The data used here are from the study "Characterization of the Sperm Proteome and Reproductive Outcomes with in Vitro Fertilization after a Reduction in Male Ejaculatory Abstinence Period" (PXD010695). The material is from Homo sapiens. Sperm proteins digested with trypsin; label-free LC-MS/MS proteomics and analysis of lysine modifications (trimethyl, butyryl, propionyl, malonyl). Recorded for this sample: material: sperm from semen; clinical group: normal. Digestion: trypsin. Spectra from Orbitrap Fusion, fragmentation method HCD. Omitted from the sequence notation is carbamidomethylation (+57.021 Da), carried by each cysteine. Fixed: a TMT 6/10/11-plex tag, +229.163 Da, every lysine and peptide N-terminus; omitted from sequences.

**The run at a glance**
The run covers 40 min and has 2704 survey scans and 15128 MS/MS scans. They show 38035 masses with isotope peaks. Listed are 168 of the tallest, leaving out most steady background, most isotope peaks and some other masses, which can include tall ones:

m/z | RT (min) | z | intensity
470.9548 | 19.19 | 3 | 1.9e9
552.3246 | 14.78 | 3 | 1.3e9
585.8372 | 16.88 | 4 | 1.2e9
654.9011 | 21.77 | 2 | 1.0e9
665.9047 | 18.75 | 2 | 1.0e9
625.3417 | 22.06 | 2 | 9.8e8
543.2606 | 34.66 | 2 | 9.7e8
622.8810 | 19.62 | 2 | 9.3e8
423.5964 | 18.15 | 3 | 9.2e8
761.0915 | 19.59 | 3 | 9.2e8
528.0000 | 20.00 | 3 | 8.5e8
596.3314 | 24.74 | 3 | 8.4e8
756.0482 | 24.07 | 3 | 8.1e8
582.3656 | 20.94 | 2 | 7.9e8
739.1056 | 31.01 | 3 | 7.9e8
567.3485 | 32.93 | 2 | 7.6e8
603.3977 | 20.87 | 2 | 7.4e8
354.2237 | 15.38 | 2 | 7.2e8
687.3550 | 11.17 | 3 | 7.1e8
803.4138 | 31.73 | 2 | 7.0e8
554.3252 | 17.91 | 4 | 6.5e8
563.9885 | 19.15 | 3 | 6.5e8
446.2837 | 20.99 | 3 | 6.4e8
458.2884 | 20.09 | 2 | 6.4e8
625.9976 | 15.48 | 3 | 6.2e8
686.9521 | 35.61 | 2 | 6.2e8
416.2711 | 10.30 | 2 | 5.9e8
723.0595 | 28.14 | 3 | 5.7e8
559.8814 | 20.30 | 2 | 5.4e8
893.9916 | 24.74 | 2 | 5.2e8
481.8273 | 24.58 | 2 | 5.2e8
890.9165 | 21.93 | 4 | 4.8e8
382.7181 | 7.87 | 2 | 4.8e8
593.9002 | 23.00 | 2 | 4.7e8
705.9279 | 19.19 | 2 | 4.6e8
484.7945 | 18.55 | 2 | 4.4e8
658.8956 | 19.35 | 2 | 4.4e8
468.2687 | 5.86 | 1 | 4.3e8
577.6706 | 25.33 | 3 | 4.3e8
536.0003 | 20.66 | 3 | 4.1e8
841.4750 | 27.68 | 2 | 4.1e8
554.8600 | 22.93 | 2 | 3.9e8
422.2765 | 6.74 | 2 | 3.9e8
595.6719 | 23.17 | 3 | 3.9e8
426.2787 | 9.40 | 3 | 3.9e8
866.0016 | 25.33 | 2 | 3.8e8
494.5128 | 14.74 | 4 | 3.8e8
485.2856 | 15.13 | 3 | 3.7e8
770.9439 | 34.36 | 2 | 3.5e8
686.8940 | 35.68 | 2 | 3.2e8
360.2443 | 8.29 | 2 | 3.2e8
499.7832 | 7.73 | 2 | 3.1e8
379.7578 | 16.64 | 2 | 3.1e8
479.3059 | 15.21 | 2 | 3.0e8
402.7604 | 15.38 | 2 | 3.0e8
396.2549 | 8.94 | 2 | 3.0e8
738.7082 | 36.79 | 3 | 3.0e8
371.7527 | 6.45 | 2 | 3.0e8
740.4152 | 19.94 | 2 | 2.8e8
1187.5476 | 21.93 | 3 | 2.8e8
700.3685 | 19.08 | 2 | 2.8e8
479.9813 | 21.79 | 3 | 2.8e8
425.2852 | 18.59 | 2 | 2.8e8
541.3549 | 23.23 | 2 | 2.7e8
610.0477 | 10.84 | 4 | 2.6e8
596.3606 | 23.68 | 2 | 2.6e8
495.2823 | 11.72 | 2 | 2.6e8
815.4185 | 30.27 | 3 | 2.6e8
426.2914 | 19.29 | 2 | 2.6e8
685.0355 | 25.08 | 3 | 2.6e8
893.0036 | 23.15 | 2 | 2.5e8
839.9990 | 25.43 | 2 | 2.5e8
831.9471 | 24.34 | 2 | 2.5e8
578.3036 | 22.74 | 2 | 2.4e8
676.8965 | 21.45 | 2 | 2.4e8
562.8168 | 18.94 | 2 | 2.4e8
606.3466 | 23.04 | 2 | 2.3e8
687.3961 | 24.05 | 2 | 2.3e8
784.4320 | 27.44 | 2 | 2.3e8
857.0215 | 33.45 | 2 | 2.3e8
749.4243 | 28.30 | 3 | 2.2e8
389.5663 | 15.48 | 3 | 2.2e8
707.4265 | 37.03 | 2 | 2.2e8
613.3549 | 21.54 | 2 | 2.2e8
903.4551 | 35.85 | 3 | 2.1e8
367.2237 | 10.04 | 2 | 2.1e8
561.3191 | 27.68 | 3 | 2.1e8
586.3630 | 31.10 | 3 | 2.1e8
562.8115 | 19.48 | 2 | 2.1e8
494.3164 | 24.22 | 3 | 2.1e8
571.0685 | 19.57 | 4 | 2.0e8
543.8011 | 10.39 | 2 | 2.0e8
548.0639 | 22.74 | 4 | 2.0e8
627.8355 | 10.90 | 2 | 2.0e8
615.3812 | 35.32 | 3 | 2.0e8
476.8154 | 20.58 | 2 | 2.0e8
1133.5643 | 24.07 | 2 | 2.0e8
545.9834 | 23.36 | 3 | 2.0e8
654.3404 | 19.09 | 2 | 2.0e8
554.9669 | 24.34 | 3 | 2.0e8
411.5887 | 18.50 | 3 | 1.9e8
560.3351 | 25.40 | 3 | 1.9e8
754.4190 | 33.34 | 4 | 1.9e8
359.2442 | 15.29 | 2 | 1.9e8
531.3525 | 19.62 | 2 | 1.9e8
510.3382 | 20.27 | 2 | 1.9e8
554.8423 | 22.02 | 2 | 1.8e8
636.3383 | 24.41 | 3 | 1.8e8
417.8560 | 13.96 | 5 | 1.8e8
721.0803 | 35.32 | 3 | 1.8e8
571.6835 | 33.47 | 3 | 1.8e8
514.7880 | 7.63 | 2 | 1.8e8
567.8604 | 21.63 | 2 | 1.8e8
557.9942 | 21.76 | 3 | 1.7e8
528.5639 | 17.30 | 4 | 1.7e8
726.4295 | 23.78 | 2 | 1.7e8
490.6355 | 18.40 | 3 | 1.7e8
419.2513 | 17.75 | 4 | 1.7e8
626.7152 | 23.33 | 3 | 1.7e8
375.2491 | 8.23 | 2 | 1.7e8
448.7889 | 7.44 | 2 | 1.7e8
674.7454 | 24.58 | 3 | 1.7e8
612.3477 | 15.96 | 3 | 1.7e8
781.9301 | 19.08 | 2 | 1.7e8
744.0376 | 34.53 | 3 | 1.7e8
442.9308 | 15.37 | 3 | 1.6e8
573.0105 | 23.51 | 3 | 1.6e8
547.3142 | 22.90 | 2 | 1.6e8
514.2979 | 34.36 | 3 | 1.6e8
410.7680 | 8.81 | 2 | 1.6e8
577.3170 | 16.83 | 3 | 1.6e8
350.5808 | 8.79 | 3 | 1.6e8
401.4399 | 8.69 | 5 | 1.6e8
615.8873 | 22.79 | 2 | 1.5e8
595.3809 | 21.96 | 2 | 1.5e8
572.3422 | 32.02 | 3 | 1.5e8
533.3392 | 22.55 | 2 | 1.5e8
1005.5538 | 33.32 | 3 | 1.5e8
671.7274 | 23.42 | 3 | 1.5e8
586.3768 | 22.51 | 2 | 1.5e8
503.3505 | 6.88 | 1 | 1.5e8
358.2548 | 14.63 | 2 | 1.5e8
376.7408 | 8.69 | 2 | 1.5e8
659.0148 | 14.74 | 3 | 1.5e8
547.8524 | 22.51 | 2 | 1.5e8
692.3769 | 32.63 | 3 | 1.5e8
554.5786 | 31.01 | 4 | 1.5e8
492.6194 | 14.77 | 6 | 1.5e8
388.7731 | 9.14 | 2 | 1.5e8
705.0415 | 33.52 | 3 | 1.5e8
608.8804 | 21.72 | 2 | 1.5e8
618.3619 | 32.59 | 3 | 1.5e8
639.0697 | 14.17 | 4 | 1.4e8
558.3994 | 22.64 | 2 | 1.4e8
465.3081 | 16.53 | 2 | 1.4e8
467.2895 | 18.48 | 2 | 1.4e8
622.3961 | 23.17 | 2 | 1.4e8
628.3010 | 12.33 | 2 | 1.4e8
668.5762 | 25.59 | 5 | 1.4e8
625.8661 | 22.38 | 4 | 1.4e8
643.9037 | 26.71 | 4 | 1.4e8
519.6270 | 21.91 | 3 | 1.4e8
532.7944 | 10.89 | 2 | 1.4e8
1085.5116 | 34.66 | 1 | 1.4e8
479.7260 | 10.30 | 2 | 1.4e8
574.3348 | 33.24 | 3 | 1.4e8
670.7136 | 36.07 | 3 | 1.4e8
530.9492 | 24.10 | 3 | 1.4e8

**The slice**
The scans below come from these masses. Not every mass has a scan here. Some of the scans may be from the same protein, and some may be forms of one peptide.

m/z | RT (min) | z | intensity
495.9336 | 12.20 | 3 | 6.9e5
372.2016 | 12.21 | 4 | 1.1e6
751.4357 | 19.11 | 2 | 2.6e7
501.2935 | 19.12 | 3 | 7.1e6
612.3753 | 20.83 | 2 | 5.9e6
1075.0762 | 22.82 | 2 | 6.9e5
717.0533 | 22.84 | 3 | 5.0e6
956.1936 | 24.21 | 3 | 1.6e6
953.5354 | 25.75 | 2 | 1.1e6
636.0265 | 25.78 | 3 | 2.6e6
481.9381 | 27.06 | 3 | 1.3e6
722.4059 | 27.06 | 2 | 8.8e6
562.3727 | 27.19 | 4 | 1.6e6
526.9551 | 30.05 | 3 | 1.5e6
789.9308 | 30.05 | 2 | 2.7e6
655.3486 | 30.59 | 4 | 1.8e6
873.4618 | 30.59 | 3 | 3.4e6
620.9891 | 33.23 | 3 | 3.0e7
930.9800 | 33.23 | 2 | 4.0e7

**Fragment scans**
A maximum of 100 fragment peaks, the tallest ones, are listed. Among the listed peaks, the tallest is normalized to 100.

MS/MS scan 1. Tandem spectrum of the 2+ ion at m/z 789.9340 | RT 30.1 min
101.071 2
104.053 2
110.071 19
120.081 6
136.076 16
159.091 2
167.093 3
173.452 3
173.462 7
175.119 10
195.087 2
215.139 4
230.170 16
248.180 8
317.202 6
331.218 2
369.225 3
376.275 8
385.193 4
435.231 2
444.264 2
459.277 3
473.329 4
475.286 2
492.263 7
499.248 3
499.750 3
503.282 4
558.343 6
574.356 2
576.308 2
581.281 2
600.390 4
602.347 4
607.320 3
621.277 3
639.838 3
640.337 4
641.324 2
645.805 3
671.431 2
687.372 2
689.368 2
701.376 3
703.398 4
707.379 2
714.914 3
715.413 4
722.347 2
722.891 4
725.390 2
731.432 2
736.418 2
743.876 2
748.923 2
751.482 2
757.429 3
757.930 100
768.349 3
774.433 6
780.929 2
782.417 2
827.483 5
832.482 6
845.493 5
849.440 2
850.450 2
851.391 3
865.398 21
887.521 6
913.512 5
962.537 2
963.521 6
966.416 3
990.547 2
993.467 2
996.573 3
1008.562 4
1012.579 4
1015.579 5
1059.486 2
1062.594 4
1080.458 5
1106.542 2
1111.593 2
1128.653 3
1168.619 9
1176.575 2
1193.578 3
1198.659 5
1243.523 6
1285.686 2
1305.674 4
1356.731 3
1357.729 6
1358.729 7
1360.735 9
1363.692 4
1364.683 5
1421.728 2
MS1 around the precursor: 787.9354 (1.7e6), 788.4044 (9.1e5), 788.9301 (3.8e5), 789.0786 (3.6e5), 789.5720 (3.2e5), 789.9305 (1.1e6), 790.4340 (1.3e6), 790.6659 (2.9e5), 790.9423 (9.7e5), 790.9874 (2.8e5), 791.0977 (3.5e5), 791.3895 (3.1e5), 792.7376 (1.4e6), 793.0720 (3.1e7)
Proposed peptides: {"SWVTALQLM[Oxidation]ER": "fairly confident"}
From: Alpha-mannosidase 2C1 (MAN2C1, Q9NTJ4)
Annotation:
y_1 175.12
b_1 317.20
b_2 503.28
b_3 602.35
b_4 703.40
b_5 774.43
b_6 887.52
b_7 1015.58
b_8 1128.65
y_8-CH4SO 913.51
y_9-CH4SO 1012.58
y_10-CH4SO 1198.66
a_2 475.29
a_3 574.36
parent-CH4SO 2+ 757.93
parent-H2O 2+ 780.93
imm. Q 101.07
imm. M 104.05
imm. W 159.09
cleaved tag 230.17

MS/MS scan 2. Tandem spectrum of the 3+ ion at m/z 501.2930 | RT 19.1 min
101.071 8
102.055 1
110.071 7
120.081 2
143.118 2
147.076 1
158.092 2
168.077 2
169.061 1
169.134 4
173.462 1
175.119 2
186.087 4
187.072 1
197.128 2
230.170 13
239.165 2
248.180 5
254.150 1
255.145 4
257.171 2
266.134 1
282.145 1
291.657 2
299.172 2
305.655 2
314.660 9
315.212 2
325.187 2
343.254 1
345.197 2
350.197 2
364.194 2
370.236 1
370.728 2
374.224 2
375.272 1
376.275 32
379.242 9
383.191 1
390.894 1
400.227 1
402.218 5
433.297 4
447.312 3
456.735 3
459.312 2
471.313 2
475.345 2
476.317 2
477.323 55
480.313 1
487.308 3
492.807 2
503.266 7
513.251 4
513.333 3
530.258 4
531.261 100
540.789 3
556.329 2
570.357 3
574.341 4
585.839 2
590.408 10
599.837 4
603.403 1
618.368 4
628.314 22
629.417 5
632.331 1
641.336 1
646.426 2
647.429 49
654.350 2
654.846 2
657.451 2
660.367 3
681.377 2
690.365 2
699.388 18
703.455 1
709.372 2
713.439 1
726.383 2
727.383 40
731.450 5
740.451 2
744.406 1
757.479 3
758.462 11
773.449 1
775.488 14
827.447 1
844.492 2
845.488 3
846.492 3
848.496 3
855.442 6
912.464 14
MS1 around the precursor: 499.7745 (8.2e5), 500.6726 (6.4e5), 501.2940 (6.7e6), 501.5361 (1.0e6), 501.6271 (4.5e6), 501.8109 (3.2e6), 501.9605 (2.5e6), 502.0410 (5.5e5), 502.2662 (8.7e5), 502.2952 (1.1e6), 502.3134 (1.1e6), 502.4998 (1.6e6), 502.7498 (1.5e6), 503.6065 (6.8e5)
Proposed peptides: {"DGEPVQGLTK": "confident"}
From: Alpha-mannosidase 2C1 (MAN2C1, Q9NTJ4)
Annotation:
y_1 376.28
y_2 477.32
y_2 2+ 239.17
y_3 590.41
y_4 647.43
y_5 775.49
b_1 345.20
b_2 402.22
b_3 531.26
b_4 628.31
b_5 727.38
b_6 855.44
b_7 912.46
y_2-H2O 459.31
y_4-H2O 629.42
y_4-H2O 2+ 315.21
y_5-H2O 757.48
y_5-NH3 758.46
y_5-H2O 2+ 379.24
b_3-H2O 513.25
b_5-H2O 709.37
a_2 374.22
a_3 503.27
a_5 699.39
a_6 827.45
int. QG-CO 158.09
int. GE-H2O 169.06
int. PV-CO 169.13
int. QG 186.09
int. GE 187.07
int. PV 197.13
int. QGL 299.17
int. PVQ 325.19
int. GEPV 383.19
imm. Q 101.07
imm. E 102.06
cleaved tag 230.17

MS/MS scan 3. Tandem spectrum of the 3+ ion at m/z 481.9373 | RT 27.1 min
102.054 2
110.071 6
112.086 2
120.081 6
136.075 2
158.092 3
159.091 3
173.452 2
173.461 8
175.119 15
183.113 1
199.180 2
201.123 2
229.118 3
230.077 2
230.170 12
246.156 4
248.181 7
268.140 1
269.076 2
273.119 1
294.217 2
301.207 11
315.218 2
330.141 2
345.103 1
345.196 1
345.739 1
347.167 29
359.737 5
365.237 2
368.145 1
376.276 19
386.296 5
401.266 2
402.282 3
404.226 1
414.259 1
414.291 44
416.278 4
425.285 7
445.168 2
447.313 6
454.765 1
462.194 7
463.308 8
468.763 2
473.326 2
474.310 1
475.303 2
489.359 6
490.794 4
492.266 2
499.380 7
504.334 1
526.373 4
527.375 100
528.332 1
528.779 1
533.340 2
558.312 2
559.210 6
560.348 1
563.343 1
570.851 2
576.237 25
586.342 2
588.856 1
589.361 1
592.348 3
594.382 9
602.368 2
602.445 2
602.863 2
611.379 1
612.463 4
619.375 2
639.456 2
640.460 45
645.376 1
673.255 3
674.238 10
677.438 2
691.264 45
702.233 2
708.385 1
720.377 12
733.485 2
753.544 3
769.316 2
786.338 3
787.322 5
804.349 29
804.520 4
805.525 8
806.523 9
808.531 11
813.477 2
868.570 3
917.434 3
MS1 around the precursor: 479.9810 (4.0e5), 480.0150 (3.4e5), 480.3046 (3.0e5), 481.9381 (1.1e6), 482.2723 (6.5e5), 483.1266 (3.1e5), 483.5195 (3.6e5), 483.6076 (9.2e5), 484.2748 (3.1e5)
Proposed peptides: {"AILILDNDGDR": "confident"}
From: Coatomer subunit zeta-1 (COPZ1, P61923)
Annotation:
y_1 175.12
y_3 347.17
y_4 462.19
y_5 576.24
y_6 691.26
y_7 804.35
y_8 917.43
b_1 301.21
b_2 414.29
b_3 527.38
b_4 640.46
b_5 753.54
b_6 868.57
y_1-NH3 158.09
y_2-NH3 273.12
y_3-NH3 330.14
y_4-NH3 445.17
y_5-NH3 559.21
y_6-H2O 673.26
y_6-NH3 674.24
y_7-H2O 786.34
y_7-NH3 787.32
a_2 386.30
a_3 499.38
a_4 612.46
int. LD-CO 201.12
int. LD 229.12
int. DN 230.08
int. DND 345.10
imm. R-NH3 112.09
cleaved tag 230.17

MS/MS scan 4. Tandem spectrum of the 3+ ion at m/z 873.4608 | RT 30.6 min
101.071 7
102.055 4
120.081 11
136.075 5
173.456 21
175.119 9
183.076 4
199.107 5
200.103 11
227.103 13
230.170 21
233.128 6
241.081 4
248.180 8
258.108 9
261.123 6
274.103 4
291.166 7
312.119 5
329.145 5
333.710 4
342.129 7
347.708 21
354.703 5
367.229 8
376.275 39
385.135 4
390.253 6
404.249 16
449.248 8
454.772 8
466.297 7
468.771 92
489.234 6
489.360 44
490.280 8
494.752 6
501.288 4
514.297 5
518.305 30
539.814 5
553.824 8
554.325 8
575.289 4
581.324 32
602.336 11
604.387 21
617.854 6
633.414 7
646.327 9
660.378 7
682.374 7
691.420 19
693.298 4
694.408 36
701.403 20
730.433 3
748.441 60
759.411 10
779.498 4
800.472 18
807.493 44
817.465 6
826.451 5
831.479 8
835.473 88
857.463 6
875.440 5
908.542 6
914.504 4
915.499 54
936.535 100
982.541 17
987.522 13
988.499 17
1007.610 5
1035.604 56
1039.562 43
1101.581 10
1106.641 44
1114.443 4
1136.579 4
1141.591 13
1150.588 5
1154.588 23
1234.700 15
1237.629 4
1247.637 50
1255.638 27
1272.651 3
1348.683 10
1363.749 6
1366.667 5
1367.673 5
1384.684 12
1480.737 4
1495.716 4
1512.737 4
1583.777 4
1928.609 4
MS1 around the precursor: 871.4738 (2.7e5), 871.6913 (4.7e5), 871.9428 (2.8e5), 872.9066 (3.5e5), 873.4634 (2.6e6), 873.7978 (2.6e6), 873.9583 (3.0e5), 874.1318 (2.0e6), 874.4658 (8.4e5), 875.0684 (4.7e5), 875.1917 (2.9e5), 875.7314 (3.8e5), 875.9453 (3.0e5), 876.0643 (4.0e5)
Proposed peptides: {"HVDLLEVAQETDGFSGSDLK": "confident"}
From: Outer mitochondrial transmembrane helix translocase (ATAD1, Q8NBU5)
Annotation:
y_1 376.28
y_2 489.36
y_3 604.39
y_4 691.42
y_5 748.44
y_6 835.47
y_7 982.54
y_8 1039.56
y_9 1154.59
y_10 1255.64
y_11 1384.68
y_12 1512.74
y_13 1583.78
b_1 367.23
b_2 466.30
b_3 581.32
b_3 2+ 291.17
b_4 694.41
b_4 2+ 347.71
b_5 807.49
b_5 2+ 404.25
b_6 936.54
b_6 2+ 468.77
b_7 1035.60
b_7 2+ 518.31
b_8 1106.64
b_8 2+ 553.82
b_9 1234.70
b_9 2+ 617.85
b_10 1363.75
b_10 2+ 682.37
y_5-H2O 730.43
y_6-H2O 817.47
y_9-H2O 1136.58
y_10-H2O 1237.63
y_11-H2O 1366.67
y_12-NH3 1495.72
a_5 779.50
a_6 908.54
a_7 1007.61
int. AQ 200.10
int. QE 258.11
int. TDG 274.10
int. AQE 329.15
imm. Q 101.07
imm. E 102.06
imm. F 120.08
cleaved tag 230.17
b_8 2+ isotope 554.33
y_11-H2O isotope 1367.67
Likely interfering peptide: AAETVVDPEMTPYLDIANQTGR/3 at m/z 874.11, with y_1 175.12, b_3 501.29, y_5 575.29, b_4 602.34, y_6 646.33, b_5 701.40, y_7 759.41, b_6 800.47, b_7 915.50, y_9 987.52, b_9 1141.59, y_10 1150.59, y_11 1247.64, y_12 1348.68

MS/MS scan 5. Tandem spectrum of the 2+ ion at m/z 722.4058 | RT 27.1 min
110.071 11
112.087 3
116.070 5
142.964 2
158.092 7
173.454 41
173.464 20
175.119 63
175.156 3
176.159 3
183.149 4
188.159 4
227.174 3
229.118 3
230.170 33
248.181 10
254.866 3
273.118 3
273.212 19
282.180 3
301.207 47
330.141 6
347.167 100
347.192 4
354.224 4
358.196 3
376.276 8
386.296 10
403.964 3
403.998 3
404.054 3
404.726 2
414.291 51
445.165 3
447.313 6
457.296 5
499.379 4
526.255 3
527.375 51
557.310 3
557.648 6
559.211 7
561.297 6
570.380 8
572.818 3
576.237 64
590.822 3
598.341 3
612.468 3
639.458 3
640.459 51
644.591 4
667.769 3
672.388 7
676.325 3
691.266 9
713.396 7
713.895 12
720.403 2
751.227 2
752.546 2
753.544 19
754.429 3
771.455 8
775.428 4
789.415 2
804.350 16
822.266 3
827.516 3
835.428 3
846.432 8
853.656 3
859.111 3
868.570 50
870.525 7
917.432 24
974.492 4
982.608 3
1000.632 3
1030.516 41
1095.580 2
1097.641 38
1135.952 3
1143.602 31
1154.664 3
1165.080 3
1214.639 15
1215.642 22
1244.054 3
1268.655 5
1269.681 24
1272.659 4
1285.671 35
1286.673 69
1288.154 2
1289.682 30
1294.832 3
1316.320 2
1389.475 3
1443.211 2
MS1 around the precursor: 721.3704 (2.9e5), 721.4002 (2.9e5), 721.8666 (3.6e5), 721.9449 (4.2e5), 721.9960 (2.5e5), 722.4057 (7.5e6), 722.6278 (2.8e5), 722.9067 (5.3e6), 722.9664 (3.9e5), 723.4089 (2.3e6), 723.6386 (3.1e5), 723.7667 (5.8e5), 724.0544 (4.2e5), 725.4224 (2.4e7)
Same neutral mass as scan 3, in a different charge state and at about the same time. The peaks in common include scan 3's b_5, b_6, y_1, y_3, y_5, y_6, y_7 and y_8.
Proposed peptides: {"AILILDNDGDR": "confident"}
From: Coatomer subunit zeta-1 (COPZ1, P61923)
Annotation:
y_1 175.12
y_3 347.17
y_5 576.24
y_6 691.27
y_7 804.35
y_8 917.43
y_9 1030.52
y_10 1143.60
b_1 301.21
b_2 414.29
b_3 527.38
b_4 640.46
b_5 753.54
b_6 868.57
b_7 982.61
b_8 1097.64
b_9 1154.66
b_10 1269.68
y_1-NH3 158.09
y_2-NH3 273.12
y_3-NH3 330.14
y_4-NH3 445.17
y_5-NH3 559.21
a_1 273.21
a_2 386.30
a_3 499.38
a_4 612.47
parent-H2O 2+ 713.40
parent-NH3 2+ 713.90
int. IL 227.17
int. LD 229.12
imm. R-NH3 112.09
cleaved tag 230.17

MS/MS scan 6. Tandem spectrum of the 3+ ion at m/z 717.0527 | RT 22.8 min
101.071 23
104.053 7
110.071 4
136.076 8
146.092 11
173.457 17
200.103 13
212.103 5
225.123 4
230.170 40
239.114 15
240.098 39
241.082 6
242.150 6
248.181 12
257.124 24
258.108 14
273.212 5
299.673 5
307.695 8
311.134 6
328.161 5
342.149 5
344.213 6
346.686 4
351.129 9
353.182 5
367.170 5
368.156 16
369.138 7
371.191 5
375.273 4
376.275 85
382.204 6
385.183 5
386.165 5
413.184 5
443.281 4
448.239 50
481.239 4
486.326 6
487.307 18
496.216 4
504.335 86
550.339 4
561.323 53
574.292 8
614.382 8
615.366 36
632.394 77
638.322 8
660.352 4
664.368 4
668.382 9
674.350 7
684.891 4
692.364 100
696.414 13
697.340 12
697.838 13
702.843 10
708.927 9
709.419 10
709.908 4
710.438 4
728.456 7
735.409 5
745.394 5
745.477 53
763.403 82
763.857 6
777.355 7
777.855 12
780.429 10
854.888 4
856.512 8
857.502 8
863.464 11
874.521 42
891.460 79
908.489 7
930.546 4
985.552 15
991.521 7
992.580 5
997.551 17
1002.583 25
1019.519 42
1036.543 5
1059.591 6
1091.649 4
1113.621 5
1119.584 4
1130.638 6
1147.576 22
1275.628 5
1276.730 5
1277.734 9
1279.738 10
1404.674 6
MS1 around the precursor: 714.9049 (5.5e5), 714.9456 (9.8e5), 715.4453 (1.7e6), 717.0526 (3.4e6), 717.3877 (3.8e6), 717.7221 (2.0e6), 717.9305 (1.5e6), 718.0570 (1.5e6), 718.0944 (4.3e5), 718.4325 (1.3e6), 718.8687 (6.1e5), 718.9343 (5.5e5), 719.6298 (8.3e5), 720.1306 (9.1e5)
Proposed peptides: {"W[Dioxidation]LMAQQQQELQQK": "fairly confident"}
From: Coiled-coil domain-containing protein 200 (CCDC200, A0A1B0GVQ3)
Annotation:
y_1 376.28
y_2 504.34
y_3 632.39
y_4 745.48
y_5 874.52
y_6 1002.58
y_7 1130.64
b_1 448.24
b_2 561.32
b_3 692.36
b_4 763.40
b_5 891.46
b_6 1019.52
b_7 1147.58
b_8 1275.63
b_9 1404.67
y_2-H2O 486.33
y_2-NH3 487.31
y_3-H2O 614.38
y_3-NH3 615.37
y_4-NH3 728.46
y_5-H2O 856.51
y_6-NH3 985.55
y_7-NH3 1113.62
b_3-H2O 674.35
b_4-H2O 745.39
a_3 664.37
a_4 735.41
a_5 863.46
a_6 991.52
a_7 1119.58
int. AQ 200.10
int. QE-H2O 240.10
int. LQ 242.15
int. QQ 257.12
int. QE 258.11
int. AQQ 328.16
int. QEL-H2O 353.18
int. QQE-H2O 368.16
int. QEL 371.19
int. QQQ 385.18
int. QQE 386.17
imm. Q 101.07
imm. M 104.05
cleaved tag 230.17

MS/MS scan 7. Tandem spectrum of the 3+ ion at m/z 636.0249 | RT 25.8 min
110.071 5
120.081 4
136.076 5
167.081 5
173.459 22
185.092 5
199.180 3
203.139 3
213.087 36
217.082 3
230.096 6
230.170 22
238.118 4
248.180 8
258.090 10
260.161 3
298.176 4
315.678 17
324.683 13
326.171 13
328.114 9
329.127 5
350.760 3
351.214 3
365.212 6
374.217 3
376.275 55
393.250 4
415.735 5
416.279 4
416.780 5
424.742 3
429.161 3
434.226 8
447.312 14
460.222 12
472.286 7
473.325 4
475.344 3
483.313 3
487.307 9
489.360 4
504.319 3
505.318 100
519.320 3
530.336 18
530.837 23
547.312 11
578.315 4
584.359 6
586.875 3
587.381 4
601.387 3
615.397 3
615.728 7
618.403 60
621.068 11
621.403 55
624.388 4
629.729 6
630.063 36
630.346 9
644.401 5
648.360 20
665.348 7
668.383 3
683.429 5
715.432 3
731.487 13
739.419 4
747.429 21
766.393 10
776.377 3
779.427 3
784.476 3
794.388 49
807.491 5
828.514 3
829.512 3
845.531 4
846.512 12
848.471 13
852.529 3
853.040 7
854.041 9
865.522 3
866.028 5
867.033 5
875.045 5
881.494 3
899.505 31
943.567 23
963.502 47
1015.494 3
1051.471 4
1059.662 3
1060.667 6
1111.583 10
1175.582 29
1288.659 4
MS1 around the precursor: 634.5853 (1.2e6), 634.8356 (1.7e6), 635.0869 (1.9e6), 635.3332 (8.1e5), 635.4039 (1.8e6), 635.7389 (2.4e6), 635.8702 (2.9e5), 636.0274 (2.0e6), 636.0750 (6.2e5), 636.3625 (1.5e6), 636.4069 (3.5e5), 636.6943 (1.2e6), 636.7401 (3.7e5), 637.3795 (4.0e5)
Proposed peptides: {"GM[Oxidation]ITVTDPDLIEK": "confident"}
From: Ubiquitin-like modifier-activating enzyme 6 (UBA6, A0AVT1)
Annotation:
y_1 376.28
y_2 505.32
y_3 618.40
y_4 731.49
y_5 846.51
y_6 943.57
y_6 2+ 472.29
b_2 434.23
b_3 547.31
b_4 648.36
b_5 747.43
b_6 848.47
b_7 963.50
b_9 1175.58
b_10 1288.66
y_2-H2O 487.31
b_3-CH4SO 483.31
b_4-CH4SO 584.36
b_5-CH4SO 683.43
b_6-CH4SO 784.48
b_7-CH4SO 899.51
b_9-CH4SO 1111.58
a_3 519.32
parent-NH3 3+ 630.35
int. PDL 326.17
int. DPD 328.11
int. TDPD 429.16
cleaved tag 230.17

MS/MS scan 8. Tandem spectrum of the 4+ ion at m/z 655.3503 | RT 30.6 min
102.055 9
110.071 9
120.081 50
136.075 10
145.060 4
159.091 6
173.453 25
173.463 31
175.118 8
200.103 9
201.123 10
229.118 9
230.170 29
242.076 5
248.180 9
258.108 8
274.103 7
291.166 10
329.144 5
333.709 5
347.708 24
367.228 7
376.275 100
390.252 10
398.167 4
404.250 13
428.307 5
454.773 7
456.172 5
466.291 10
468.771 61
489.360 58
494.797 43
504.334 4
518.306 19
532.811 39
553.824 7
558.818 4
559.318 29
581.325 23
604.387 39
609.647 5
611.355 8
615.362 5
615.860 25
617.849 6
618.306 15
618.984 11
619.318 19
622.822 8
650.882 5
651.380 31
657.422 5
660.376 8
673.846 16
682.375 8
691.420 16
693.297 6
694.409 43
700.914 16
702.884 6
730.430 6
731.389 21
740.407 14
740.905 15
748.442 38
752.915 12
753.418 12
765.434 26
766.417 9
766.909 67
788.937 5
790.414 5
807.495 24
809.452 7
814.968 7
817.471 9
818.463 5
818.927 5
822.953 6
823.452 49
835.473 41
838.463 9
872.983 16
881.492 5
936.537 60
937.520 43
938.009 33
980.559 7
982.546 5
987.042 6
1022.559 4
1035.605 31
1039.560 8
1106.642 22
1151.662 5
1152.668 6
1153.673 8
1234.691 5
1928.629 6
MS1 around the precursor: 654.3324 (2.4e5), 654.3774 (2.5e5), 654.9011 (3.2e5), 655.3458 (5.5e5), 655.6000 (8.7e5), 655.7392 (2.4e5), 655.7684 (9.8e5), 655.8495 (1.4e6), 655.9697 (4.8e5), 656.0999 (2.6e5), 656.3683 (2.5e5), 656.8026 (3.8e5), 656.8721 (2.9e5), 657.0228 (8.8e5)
Same neutral mass as scan 4, at another charge and at about the same time. Recurring here: that scan's y_1, y_2, y_3, y_4, y_5, y_6, y_7 and y_8.
Proposed peptides: {"HVDLLEVAQETDGFSGSDLK": "confident"}
From: Outer mitochondrial transmembrane helix translocase (ATAD1, Q8NBU5)
Annotation:
y_1 376.28
y_2 489.36
y_3 604.39
y_4 691.42
y_5 748.44
y_6 835.47
y_7 982.55
y_8 1039.56
b_1 367.23
b_3 581.33
b_3 2+ 291.17
b_4 694.41
b_4 2+ 347.71
b_5 807.50
b_5 2+ 404.25
b_6 936.54
b_6 2+ 468.77
b_7 1035.61
b_7 2+ 518.31
b_8 1106.64
b_8 2+ 553.82
b_9 1234.69
b_9 2+ 617.85
b_10 2+ 682.38
b_12 2+ 790.41
b_13 2+ 818.93
y_5-H2O 730.43
y_10-H2O 2+ 619.32
int. SG 145.06
int. AQ 200.10
int. DL-CO 201.12
int. DL 229.12
int. QE 258.11
int. TDG 274.10
int. AQE 329.14
imm. E 102.06
imm. H 110.07
imm. F 120.08
cleaved tag 230.17

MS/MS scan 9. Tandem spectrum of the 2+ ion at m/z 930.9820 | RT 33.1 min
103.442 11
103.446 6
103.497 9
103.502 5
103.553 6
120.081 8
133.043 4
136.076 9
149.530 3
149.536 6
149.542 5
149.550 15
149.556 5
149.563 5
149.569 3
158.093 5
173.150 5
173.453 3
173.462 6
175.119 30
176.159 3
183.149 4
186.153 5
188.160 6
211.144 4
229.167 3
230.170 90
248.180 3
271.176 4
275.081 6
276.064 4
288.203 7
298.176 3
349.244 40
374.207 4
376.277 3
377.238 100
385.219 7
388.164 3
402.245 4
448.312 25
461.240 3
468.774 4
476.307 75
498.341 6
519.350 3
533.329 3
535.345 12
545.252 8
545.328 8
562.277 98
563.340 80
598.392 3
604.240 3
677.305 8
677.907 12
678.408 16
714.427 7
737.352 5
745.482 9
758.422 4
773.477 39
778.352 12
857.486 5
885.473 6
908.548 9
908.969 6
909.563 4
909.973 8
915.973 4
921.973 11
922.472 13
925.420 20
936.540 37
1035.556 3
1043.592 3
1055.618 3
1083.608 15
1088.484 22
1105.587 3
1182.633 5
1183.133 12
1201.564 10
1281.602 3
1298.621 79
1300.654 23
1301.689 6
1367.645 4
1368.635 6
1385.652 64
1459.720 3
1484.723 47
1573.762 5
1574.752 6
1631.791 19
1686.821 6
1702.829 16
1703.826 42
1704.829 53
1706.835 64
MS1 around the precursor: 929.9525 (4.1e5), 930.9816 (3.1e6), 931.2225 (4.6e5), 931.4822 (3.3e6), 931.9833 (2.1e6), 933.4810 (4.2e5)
Proposed peptides: {"FVSPLYFTDCNLR": "confident"}
From: Alpha-mannosidase 2C1 (MAN2C1, Q9NTJ4)
Annotation:
y_1 175.12
y_2 288.20
y_3 402.25
y_4 562.28
y_5 677.31
y_6 778.35
y_7 925.42
y_8 1088.48
y_9 1201.56
y_10 1298.62
y_11 1385.65
y_12 1484.72
b_1 377.24
b_2 476.31
b_3 563.34
b_5 773.48
b_6 936.54
b_7 1083.61
b_10 1459.72
b_11 1573.76
y_1-NH3 158.09
y_2-NH3 271.18
y_3-NH3 385.22
y_4-NH3 545.25
y_10-NH3 1281.60
y_11-H2O 1367.65
y_11-NH3 1368.64
b_3-H2O 545.33
a_1 349.24
a_2 448.31
a_3 535.35
a_5 745.48
a_6 908.55
a_7 1055.62
parent-H2O 2+ 921.97
parent-NH3 2+ 922.47
int. PL-CO 183.15
int. PL 211.14
int. CN 275.08
int. DC 276.06
int. SPL 298.18
int. PLY 374.21
int. CNL 388.16
int. SPLY 461.24
int. PLYFTD 737.35
imm. F 120.08
imm. C(cam) 133.04
imm. Y 136.08
cleaved tag 230.17
b_11 isotope 1574.75

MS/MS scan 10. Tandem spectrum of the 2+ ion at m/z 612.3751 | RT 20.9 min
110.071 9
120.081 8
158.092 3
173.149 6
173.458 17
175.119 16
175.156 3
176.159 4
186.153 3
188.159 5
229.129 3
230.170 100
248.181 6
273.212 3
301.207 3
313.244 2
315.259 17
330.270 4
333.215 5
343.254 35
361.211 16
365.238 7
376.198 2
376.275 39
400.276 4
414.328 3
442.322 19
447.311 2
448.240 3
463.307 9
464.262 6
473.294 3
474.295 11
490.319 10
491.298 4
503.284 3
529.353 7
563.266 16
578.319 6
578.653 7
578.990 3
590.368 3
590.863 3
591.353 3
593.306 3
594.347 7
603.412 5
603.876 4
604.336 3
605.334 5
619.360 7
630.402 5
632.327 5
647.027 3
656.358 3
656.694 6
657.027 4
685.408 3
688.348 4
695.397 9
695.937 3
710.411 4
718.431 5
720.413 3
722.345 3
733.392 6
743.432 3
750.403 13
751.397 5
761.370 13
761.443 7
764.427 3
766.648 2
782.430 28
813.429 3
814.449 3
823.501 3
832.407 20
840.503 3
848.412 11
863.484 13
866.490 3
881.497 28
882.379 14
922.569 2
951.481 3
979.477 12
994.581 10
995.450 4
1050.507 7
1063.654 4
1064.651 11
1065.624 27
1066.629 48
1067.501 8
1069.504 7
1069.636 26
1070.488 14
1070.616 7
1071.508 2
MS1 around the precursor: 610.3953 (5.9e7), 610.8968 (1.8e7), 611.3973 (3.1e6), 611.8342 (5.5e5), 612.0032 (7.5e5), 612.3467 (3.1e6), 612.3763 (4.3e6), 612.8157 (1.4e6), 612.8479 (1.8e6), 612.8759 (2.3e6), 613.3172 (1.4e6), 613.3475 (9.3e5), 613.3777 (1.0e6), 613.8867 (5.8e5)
Proposed peptides: {"LVSTMSK": "confident"}
From: PRKCA-binding protein (PICK1, Q9NRD5)
Annotation:
y_1 376.28
y_2 463.31
y_3 594.35
y_4 695.40
y_5 782.43
y_6 881.50
b_1 343.25
b_2 442.32
b_3 529.35
b_4 630.40
b_5 761.44
y_6-H2O 863.48
b_5-H2O 743.43
a_1 315.26
a_2 414.33
cleaved tag 230.17
Likely interfering peptide: ICEEAFAR/2 at m/z 612.82, with y_1 175.12, y_4 464.26, b_2 503.28, y_5 593.31, b_3 632.33, y_6 722.35, b_4 761.37, b_5 832.41, y_7 882.38, b_6 979.48, b_7 1050.51

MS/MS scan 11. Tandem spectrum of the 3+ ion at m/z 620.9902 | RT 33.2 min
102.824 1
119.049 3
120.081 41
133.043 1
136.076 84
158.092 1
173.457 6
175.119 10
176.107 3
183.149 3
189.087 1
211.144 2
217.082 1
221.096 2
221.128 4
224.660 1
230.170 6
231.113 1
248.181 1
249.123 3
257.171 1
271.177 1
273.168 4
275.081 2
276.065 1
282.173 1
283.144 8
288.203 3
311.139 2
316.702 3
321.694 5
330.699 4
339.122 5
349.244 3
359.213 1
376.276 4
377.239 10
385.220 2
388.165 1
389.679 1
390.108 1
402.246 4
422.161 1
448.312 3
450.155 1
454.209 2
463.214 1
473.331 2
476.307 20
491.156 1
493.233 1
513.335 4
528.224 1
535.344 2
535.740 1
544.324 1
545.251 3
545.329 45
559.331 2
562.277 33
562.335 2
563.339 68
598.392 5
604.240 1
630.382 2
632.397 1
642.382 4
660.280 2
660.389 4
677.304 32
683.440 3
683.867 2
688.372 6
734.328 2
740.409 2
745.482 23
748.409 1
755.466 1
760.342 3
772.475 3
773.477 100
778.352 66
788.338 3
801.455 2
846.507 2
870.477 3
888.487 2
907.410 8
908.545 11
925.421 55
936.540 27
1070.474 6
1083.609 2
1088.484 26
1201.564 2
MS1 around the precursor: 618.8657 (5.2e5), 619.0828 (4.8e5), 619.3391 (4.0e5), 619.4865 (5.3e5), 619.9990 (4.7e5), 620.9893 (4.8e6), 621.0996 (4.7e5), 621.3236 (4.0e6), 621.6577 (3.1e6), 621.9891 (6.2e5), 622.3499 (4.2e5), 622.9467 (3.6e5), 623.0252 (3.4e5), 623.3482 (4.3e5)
The same neutral mass as scan 9, at another charge and at about the same time. Recurring here: that scan's y_2, y_3, y_4, y_5, y_6, y_7, y_8 and y_9.
Proposed peptides: {"FVSPLYFTDCNLR": "confident"}
From: Alpha-mannosidase 2C1 (MAN2C1, Q9NTJ4)
Annotation:
y_1 175.12
y_2 288.20
y_3 402.25
y_4 562.28
y_5 677.30
y_6 778.35
y_6 2+ 389.68
y_7 925.42
y_7 2+ 463.21
y_8 1088.48
y_9 1201.56
b_1 377.24
b_2 476.31
b_3 563.34
b_4 660.39
b_5 773.48
b_6 936.54
b_7 1083.61
y_1-NH3 158.09
y_2-NH3 271.18
y_3-NH3 385.22
y_4-NH3 545.25
y_5-NH3 660.28
y_6-H2O 760.34
y_7-H2O 907.41
y_7-H2O 2+ 454.21
y_8-H2O 1070.47
y_8-H2O 2+ 535.74
b_3-H2O 545.33
b_4-H2O 642.38
b_5-H2O 755.47
a_1 349.24
a_2 448.31
a_3 535.34
a_4 632.40
a_5 745.48
a_6 908.55
int. PL-CO 183.15
int. TD-CO 189.09
int. PL 211.14
int. TD 217.08
int. FT-CO 221.13
int. FT-H2O 231.11
int. FT 249.12
int. CN 275.08
int. DC 276.07
int. YF-CO 283.14
int. YF 311.14
int. CNL 388.17
int. DCN 390.11
int. TDCN 491.16
imm. F 120.08
imm. C(cam) 133.04
imm. Y 136.08
cleaved tag 230.17

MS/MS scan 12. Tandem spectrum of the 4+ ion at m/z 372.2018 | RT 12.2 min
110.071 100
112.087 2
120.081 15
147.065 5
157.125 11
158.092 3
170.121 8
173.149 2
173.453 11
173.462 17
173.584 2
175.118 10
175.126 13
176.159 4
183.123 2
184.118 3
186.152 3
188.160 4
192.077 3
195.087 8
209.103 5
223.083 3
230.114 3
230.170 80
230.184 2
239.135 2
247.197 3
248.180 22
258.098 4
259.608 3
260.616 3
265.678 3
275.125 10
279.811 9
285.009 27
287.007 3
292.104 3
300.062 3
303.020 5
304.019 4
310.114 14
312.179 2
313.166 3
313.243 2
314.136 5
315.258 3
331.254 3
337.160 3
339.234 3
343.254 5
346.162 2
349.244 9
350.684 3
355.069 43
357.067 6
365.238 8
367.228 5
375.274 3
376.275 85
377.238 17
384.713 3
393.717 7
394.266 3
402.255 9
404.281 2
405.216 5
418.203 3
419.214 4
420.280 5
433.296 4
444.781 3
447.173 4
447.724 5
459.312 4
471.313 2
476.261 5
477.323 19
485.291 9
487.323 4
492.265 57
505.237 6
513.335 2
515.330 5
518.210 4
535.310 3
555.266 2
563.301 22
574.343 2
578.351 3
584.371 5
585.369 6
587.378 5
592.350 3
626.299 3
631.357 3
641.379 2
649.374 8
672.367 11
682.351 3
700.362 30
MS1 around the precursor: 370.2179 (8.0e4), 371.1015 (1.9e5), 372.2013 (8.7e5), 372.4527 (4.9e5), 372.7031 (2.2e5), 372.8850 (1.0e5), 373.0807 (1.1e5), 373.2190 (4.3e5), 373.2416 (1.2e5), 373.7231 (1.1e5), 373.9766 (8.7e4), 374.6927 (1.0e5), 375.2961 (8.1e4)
Proposed peptides: {"FN[Deamidated]AHHGDTK": "confident"}
From: Diphosphomevalonate decarboxylase (MVD, P53602)
Annotation:
y_1 376.28
y_2 477.32
y_3 592.35
y_4 649.37
y_5 2+ 393.72
b_1 377.24
b_2 492.27
b_3 563.30
b_4 700.36
b_4 2+ 350.68
b_5 2+ 419.21
b_5 3+ 279.81
b_6 2+ 447.72
b_7 2+ 505.24
b_7 3+ 337.16
y_2-H2O 459.31
y_3-H2O 574.34
y_4-H2O 631.36
y_5-H2O 2+ 384.71
b_4-H2O 682.35
a_1 349.24
a_3 535.31
a_4 672.37
int. HG 195.09
int. AH 209.10
int. HH 275.13
int. HGD 310.11
int. AHH 346.16
int. HHGD 447.17
imm. H 110.07
imm. F 120.08
cleaved tag 230.17

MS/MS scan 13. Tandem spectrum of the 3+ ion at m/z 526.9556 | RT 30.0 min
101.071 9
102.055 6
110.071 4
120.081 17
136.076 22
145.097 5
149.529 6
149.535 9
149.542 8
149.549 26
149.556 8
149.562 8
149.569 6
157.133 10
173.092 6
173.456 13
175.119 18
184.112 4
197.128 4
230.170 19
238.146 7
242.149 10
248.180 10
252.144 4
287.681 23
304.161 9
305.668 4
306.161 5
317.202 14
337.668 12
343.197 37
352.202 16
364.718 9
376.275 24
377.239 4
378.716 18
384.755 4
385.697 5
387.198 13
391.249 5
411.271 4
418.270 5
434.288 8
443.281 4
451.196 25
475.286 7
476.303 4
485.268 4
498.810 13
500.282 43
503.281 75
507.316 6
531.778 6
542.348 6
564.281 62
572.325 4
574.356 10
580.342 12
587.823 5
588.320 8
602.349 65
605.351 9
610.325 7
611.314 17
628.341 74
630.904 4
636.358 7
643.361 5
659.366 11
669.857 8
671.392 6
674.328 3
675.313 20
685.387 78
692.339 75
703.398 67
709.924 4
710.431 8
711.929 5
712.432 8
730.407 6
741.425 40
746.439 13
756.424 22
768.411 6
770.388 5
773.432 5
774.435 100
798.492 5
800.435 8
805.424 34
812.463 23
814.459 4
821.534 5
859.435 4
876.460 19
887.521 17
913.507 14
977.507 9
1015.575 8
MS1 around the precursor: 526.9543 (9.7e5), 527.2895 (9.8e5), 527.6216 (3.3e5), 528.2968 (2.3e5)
Same neutral mass as scan 1, in a different charge state and at about the same time. Recurring here: that scan's b_1, b_2, b_3, b_4, b_5, b_6, b_7 and y_1.
Proposed peptides: {"SWVTALQLM[Oxidation]ER": "confident"}
From: Alpha-mannosidase 2C1 (MAN2C1, Q9NTJ4)
Annotation:
y_1 175.12
y_2 304.16
y_3 451.20
y_4 564.28
y_5 692.34
y_6 805.42
y_7 876.46
y_8 977.51
b_1 317.20
b_2 503.28
b_3 602.35
b_4 703.40
b_5 774.44
b_6 887.52
b_7 1015.58
y_3-CH4SO 387.20
y_4-CH4SO 500.28
y_5-CH4SO 628.34
y_5-H2O 674.33
y_5-NH3 675.31
y_5-H2O 2+ 337.67
y_6-CH4SO 741.43
y_7-CH4SO 812.46
y_7-NH3 859.44
y_8-CH4SO 913.51
b_2-H2O 485.27
b_4-H2O 685.39
b_5-H2O 756.42
a_2 475.29
a_3 574.36
a_5 746.44
int. TA-CO 145.10
int. TA 173.09
int. LQ 242.15
imm. Q 101.07
imm. E 102.06
cleaved tag 230.17

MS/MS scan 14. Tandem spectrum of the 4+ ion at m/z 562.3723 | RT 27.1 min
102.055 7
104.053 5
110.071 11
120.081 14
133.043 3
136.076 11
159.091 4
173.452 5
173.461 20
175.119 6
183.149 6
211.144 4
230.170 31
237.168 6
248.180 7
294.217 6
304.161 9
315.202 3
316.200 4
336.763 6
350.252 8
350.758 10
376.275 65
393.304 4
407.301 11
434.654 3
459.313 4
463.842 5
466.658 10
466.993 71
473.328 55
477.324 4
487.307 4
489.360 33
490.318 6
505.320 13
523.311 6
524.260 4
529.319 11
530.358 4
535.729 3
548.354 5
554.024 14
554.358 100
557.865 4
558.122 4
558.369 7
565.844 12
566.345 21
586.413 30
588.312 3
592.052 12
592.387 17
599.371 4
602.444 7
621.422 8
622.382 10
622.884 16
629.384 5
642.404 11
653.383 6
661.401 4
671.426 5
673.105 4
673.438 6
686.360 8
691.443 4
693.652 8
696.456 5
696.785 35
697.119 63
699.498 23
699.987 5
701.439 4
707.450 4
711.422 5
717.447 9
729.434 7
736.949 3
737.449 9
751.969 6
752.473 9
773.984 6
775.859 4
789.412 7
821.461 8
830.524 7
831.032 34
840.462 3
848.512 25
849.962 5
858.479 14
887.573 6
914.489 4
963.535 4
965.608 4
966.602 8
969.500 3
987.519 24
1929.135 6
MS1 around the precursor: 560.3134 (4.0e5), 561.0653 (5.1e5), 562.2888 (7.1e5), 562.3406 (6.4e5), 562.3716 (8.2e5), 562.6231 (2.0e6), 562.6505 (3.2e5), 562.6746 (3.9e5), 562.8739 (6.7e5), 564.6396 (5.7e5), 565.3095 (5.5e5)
Proposed peptides: {"KIIIKN[Deamidated]FDIPK": "confident"}
From: Prolactin-inducible protein (PIP, P12273)
Annotation:
y_1 376.28
y_2 473.33
y_2 2+ 237.17
y_3 586.41
y_4 701.44
y_5 848.51
y_6 963.54
y_8 2+ 717.45
y_9 2+ 773.98
y_10 2+ 830.52
y_10 3+ 554.02
b_1 2+ 294.22
b_2 2+ 350.76
b_3 2+ 407.30
b_4 2+ 463.84
b_6 2+ 699.99
b_6 3+ 466.99
b_8 2+ 831.03
b_8 3+ 554.36
b_9 2+ 887.57
b_9 3+ 592.05
parent-H2O 4+ 557.87
int. IP-CO 183.15
int. IP 211.14
imm. F 120.08
cleaved tag 230.17
b_9 3+ isotope 592.39

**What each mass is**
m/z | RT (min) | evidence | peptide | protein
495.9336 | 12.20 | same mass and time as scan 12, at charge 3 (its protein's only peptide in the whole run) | FN[Deamidated]AHHGDTK | MVD (rests on one peptide)
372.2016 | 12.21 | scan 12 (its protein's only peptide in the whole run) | FN[Deamidated]AHHGDTK | MVD (rests on one peptide)
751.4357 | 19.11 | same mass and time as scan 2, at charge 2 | DGEPVQGLTK | MAN2C1
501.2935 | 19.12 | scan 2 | DGEPVQGLTK | MAN2C1
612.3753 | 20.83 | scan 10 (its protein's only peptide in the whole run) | LVSTMSK | PICK1 (rests on one peptide)
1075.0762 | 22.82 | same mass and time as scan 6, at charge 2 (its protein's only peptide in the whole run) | W[Dioxidation]LMAQQQQELQQK | CCDC200 (rests on one peptide)
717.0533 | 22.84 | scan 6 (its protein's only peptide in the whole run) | W[Dioxidation]LMAQQQQELQQK | CCDC200 (rests on one peptide)
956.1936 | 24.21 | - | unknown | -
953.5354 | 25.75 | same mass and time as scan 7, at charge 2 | GM[Oxidation]ITVTDPDLIEK | UBA6
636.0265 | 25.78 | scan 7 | GM[Oxidation]ITVTDPDLIEK | UBA6
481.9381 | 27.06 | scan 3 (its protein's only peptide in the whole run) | AILILDNDGDR | COPZ1 (rests on one peptide)
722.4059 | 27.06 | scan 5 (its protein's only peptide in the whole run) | AILILDNDGDR | COPZ1 (rests on one peptide)
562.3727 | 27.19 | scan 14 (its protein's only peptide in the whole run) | KIIIKN[Deamidated]FDIPK | PIP (rests on one peptide)
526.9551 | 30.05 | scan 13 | SWVTALQLM[Oxidation]ER | MAN2C1
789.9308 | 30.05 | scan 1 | SWVTALQLM[Oxidation]ER | MAN2C1
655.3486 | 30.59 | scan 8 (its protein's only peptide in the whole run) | HVDLLEVAQETDGFSGSDLK | ATAD1 (rests on one peptide)
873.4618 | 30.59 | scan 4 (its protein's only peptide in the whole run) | HVDLLEVAQETDGFSGSDLK | ATAD1 (rests on one peptide)
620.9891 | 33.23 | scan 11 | FVSPLYFTDCNLR | MAN2C1
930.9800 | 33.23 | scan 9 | FVSPLYFTDCNLR | MAN2C1

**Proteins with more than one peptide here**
- Scans 1, 2, 9, 11 and 13: 3 peptides of Alpha-mannosidase 2C1 (MAN2C1, Q9NTJ4). These scans cover residues 20-32, 112-121 and 279-289 of its 1040 residues.